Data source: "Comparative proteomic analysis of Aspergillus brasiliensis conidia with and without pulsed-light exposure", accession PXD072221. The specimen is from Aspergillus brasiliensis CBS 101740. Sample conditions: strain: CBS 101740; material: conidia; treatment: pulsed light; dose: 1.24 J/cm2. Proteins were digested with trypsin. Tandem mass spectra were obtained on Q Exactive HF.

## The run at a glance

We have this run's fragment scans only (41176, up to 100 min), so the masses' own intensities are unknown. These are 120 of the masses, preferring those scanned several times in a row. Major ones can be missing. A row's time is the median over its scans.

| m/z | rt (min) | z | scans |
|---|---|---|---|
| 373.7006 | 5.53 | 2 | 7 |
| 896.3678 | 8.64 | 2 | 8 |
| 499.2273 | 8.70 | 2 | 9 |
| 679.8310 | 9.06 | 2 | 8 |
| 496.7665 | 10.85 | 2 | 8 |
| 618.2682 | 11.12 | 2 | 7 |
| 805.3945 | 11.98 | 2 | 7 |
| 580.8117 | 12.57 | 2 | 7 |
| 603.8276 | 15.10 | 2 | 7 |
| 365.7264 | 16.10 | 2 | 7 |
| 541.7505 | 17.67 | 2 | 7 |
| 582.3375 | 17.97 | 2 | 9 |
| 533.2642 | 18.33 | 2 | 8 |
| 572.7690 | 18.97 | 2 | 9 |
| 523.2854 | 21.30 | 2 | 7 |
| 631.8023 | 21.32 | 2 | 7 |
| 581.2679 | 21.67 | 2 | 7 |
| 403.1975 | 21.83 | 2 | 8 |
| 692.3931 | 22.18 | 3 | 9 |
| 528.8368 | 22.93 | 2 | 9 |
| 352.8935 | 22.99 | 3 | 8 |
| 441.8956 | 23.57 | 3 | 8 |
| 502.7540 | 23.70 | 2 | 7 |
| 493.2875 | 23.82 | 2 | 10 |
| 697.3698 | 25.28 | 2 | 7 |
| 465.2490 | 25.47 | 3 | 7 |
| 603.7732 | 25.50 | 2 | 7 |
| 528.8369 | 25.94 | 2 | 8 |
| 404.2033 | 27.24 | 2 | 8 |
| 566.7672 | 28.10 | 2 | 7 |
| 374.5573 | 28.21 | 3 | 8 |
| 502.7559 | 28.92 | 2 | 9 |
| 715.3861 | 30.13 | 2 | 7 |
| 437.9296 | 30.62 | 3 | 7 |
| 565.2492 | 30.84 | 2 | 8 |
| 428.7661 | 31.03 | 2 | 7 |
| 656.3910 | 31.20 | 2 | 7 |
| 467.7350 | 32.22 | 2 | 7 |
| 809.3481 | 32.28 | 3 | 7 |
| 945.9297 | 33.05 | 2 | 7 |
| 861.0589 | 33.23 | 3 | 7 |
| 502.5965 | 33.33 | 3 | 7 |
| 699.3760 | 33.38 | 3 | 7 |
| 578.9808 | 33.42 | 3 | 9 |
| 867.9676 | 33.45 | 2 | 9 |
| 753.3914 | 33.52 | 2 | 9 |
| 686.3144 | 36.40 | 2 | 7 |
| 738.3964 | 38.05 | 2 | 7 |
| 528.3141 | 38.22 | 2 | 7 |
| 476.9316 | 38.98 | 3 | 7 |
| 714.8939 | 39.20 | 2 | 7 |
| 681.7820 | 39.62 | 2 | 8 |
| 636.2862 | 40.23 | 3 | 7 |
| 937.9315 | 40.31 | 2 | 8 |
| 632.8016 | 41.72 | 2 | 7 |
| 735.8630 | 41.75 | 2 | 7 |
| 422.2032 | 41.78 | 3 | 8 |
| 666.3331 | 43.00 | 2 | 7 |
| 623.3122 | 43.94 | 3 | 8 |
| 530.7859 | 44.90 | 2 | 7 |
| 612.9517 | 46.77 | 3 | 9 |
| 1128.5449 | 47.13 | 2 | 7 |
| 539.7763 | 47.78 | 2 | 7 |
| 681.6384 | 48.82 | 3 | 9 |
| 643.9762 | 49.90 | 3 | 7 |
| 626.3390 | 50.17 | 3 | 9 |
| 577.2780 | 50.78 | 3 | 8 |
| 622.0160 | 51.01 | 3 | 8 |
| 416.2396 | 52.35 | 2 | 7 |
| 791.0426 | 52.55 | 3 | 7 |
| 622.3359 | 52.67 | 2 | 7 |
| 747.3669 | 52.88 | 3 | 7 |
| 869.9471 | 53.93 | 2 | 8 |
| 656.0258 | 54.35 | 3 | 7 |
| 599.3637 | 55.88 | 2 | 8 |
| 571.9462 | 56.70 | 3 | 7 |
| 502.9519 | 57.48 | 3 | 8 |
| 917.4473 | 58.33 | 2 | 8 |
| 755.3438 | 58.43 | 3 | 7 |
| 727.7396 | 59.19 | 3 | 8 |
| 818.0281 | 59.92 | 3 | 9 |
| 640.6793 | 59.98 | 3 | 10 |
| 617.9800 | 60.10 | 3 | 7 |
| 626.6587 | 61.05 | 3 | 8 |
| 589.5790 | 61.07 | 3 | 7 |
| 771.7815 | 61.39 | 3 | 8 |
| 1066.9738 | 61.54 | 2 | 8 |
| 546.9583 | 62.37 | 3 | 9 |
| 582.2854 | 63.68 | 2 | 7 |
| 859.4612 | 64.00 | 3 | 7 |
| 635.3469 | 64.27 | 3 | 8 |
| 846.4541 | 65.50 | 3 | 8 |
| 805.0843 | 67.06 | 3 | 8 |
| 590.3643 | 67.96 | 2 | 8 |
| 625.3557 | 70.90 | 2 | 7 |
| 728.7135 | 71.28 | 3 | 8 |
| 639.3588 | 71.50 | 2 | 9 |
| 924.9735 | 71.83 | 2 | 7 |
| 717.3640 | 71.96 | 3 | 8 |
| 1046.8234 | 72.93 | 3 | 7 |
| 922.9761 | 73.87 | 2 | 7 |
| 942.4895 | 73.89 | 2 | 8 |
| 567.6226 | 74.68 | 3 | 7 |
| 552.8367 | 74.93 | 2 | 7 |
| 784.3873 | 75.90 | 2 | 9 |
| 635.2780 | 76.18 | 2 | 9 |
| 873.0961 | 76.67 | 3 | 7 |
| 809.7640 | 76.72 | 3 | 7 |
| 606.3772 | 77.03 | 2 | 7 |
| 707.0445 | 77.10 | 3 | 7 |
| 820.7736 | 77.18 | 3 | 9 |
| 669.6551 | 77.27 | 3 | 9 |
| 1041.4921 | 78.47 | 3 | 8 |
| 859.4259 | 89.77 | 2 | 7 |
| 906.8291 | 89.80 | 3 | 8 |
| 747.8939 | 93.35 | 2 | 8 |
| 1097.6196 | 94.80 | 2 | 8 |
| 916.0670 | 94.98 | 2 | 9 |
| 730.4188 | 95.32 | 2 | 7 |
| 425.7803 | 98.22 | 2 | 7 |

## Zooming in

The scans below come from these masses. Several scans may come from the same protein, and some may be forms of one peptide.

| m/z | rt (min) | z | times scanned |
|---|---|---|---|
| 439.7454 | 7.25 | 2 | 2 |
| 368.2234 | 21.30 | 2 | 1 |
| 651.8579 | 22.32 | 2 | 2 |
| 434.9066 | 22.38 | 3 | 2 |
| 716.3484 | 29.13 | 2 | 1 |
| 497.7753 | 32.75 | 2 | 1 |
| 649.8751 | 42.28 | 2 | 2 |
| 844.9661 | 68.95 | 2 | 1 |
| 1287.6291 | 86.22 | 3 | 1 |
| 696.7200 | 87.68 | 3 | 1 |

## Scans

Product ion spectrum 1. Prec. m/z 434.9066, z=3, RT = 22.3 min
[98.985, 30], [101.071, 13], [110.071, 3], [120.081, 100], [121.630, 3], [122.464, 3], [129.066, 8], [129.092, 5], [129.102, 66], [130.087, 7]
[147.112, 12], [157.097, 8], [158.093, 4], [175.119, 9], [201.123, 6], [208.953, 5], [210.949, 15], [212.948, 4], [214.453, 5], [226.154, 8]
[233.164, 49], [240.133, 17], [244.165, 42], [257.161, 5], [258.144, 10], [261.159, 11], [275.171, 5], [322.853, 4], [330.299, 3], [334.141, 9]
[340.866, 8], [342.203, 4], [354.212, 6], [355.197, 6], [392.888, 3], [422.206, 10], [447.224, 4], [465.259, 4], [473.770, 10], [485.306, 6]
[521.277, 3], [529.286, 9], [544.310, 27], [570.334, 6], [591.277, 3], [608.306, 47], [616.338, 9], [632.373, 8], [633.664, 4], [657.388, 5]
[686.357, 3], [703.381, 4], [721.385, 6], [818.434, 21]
Fragment ions: immonium F 120.081 | y1-18 129.102 | y2 244.165 | y7 818.434 | a2 101.071 | y1 147.112 | y8^2 473.770 | y11^2 616.338 | y9-18^2 529.286 | internal GEF 334.141 | b2 129.066 | y2-18 226.154 | y5 632.373 | y1-17 130.087 | y3-17 355.197 | y4 485.306 | y3-18 354.212 | y8-17^2 465.259 | internal GEFL 447.224
Peptide candidates:
1. AGVEKGEFLQPK - 0.99
From: Histone H1 (ASPBRDRAFT_37544, A0A1L9V334)

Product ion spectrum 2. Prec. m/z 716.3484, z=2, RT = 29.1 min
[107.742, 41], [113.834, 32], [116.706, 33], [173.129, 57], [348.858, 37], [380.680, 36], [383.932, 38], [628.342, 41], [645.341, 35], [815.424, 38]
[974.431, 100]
Fragment ions: y10 974.431 | y7 628.342
Peptide candidates:
1. GSLTVDC(+57.02)ANGVGGPK - 0.60
From: Phosphoacetylglucosamine mutase (ASPBRDRAFT_629961, A0A1L9UG57), if the peptide is right

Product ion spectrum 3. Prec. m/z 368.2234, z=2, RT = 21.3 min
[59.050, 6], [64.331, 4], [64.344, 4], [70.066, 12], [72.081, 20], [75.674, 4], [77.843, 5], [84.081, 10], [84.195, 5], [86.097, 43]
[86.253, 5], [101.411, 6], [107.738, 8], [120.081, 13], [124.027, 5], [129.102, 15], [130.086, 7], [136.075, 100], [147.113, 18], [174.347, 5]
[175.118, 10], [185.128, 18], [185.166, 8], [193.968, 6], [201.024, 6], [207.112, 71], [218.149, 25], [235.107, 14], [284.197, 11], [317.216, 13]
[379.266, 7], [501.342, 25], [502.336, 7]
Fragment ions: immonium Y 136.075 | a2 207.112 | immonium L/I 86.097 | y2 218.149 | y5 501.342 | immonium V 72.081 | y1 147.113 | internal AL 185.128 | y1-18 129.102 | b2 235.107 | y3 317.216 | internal ALV 284.197 | immonium K-17 84.081 | y1-17 130.086
Peptide candidates:
1. AYALVAK - 0.90
From: K Homology domain-containing protein (ASPBRDRAFT_124510, A0A1L9UMA1)

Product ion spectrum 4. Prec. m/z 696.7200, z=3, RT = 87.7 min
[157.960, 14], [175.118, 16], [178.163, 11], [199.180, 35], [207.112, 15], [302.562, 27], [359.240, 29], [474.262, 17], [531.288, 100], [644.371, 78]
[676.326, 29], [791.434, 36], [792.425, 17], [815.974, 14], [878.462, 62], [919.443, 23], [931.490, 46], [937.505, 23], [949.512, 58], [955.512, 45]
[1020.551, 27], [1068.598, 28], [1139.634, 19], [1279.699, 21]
Fragment ions: y5 531.288 | y6 644.371 | y8 878.462 | y9 949.512 | y18^2 931.490 | b9 955.512 | y7 791.434 | a2 199.180 | y3 359.240 | b10 1068.598 | y10 1020.551 | b9-18 937.505 | b13-18 1279.699 | b11 1139.634 | y4 474.262 | y1 175.118
Peptide candidates:
1. LLDGDRIATLAASFIGDLAR - 0.99
From: Phosphoacetylglucosamine mutase (ASPBRDRAFT_629961, A0A1L9UG57)

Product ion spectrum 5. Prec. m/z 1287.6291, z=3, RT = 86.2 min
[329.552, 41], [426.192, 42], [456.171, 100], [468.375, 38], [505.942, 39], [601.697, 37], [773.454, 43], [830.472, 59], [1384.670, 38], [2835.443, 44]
Fragment ions: b4 456.171 | y8 830.472 | y7 773.454
Peptide candidates:
1. NDPENDPVVLWLNGGPGC(+57.02)SSLTGLFM(+15.99)ELGPSSINKK as its M+2 isotope - 0.35
2. NDPENDPVVLWLN(+0.98)GGPGC(+57.02)SSLTGLFM(+15.99)ELGPSSINKK as its M+1 isotope - 0.10
3. NDPENDPVVLWLNGGP(+15.99)GC(+57.02)SSLTGLFMELGPSSINKK as its M+2 isotope - 0.05
From: Carboxypeptidase (ASPBRDRAFT_148929, A0A1L9UNY5), if the peptide is right

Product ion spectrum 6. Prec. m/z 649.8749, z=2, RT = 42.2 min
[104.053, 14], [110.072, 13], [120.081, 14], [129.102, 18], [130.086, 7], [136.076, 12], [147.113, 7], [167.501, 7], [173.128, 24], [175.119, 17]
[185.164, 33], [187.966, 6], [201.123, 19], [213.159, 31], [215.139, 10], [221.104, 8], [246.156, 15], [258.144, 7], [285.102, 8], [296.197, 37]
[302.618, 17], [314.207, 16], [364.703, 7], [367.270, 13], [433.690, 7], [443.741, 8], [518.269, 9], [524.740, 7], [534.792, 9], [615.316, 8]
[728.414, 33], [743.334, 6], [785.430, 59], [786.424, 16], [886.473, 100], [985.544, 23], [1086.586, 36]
Fragment ions: y9 886.473 | y8 785.430 | b3-18 296.197 | y11 1086.586 | a2 185.164 | b2 213.159 | internal TV-28 173.128 | y10 985.544 | internal TV 201.123 | y1 175.119 | b3 314.207 | y2 246.156 | internal LT 215.139 | y5 518.269 | y11-18^2 534.792 | y9^2 443.741 | y7^2 364.703 | internal VTG 258.144
Peptide candidates:
1. VLTVTGPLNGTAR - 0.99
From: K Homology domain-containing protein (ASPBRDRAFT_124510, A0A1L9UMA1)

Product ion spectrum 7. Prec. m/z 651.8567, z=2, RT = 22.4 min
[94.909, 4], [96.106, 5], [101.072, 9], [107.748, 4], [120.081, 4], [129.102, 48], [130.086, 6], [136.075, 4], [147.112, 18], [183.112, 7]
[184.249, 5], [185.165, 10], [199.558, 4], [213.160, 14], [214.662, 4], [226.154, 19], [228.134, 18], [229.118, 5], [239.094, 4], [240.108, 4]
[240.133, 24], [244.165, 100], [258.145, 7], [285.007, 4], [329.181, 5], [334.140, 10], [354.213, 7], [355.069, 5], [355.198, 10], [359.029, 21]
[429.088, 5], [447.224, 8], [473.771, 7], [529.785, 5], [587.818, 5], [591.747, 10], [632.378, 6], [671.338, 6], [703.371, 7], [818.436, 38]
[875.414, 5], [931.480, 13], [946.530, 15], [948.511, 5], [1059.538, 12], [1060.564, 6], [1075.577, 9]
Same neutral mass as scan 1, in a different charge state and at about the same time. The peaks in common include that scan's y1, y2, y5, y7 and y8^2.
Fragment ions: y2 244.165 | y1-18 129.102 | y7 818.436 | internal EK-18 240.133 | y2-18 226.154 | b3 228.134 | y1 147.112 | y8 946.530 | b9 931.480 | b10 1059.538 | internal GEF 334.140 | y3-17 355.198 | a2 101.072 | y9 1075.577 | internal GEFL 447.224 | internal EK 258.145 | y8^2 473.771 | y3-18 354.213 | y1-17 130.086 | y5 632.378 | b7 671.338 | y10^2 587.818 | internal VE 229.118 | y9-17^2 529.785 | immonium F 120.081
Peptide candidates:
1. AGVEKGEFLQPK - 0.99
From: Histone H1 (ASPBRDRAFT_37544, A0A1L9V334)

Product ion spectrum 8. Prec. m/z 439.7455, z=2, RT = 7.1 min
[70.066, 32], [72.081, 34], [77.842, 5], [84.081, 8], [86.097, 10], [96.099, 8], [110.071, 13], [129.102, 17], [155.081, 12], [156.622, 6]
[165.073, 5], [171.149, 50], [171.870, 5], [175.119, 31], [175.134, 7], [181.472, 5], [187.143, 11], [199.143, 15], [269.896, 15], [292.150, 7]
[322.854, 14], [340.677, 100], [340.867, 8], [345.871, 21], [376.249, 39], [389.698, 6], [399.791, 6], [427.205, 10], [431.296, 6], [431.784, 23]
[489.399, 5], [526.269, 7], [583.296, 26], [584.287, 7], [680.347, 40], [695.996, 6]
Fragment ions: y6^2 340.677 | a2 171.149 | y6 680.347 | immonium V 72.081 | immonium P 70.066 | y1 175.119 | y5 583.296 | b2 199.143 | immonium H 110.071 | internal PG 155.081 | y3 427.205 | y4 526.269 | y5^2 292.150
Peptide candidates:
1. VVPGVHDR - 0.99
From: K Homology domain-containing protein (ASPBRDRAFT_124510, A0A1L9UMA1)

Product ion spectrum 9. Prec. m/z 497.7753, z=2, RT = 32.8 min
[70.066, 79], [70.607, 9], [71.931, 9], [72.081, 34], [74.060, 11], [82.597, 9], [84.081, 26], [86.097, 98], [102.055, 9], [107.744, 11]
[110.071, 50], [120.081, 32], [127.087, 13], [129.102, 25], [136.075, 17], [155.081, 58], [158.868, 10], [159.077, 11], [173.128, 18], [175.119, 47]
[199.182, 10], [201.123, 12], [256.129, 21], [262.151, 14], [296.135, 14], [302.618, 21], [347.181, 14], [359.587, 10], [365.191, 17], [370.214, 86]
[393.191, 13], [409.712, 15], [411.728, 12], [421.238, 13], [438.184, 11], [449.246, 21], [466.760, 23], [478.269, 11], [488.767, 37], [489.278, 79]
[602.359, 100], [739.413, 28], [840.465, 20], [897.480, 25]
Fragment ions: y5 602.359 | immonium L/I 86.097 | y4 489.278 | immonium P 70.066 | immonium H 110.071 | y1 175.119 | precursor-18^2 488.767 | immonium K-17 84.081 | a4 365.191 | b3 296.135 | b4 393.191 | b2 159.077 | a1 74.060
Peptide candidates:
1. TGHPLDKAR - 0.95
From: Na(+)/H(+) antiporter (ASPBRDRAFT_349787, A0A1L9U6H5)

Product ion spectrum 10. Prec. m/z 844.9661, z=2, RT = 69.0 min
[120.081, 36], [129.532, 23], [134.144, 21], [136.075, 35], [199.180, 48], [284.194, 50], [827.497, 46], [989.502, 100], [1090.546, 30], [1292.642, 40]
Fragment ions: y9 989.502 | b3 284.194 | a2 199.180 | y12 1292.642 | immonium F 120.081 | y10 1090.546
Peptide candidates:
1. LLGLTTTPNGIEFQGK - 0.90
From: Trehalose-6-phosphate synthase (ASPBRDRAFT_121891, A0A1L9UNK1)

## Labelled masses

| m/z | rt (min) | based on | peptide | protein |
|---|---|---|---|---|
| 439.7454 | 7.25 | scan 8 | VVPGVHDR | K Homology domain-containing protein (A0A1L9UMA1) |
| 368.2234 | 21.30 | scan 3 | AYALVAK | K Homology domain-containing protein (A0A1L9UMA1) |
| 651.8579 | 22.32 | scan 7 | AGVEKGEFLQPK | Histone H1 (A0A1L9V334) |
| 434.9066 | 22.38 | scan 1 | AGVEKGEFLQPK | Histone H1 (A0A1L9V334) |
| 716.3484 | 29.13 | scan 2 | GSLTVDC(+57.02)ANGVGGPK (uncertain) | Phosphoacetylglucosamine mutase (A0A1L9UG57), if the peptide is right |
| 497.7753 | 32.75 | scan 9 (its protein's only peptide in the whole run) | TGHPLDKAR | Na(+)/H(+) antiporter (A0A1L9U6H5) (rests on one peptide) |
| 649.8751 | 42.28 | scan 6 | VLTVTGPLNGTAR | K Homology domain-containing protein (A0A1L9UMA1) |
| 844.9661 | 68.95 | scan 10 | LLGLTTTPNGIEFQGK | Trehalose-6-phosphate synthase (A0A1L9UNK1) |
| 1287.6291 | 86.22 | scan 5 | NDPENDPVVLWLNGGPGC(+57.02)SSLTGLFM(+15.99)ELGPSSINKK as its M+2 isotope (only a guess) | Carboxypeptidase (A0A1L9UNY5), if the peptide is right |
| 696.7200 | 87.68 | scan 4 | LLDGDRIATLAASFIGDLAR | Phosphoacetylglucosamine mutase (A0A1L9UG57) |

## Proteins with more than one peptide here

- Scans 3, 6 and 8: 3 peptides of K Homology domain-containing protein (ASPBRDRAFT_124510, A0A1L9UMA1). These scans cover residues 81-108 of its 360 residues.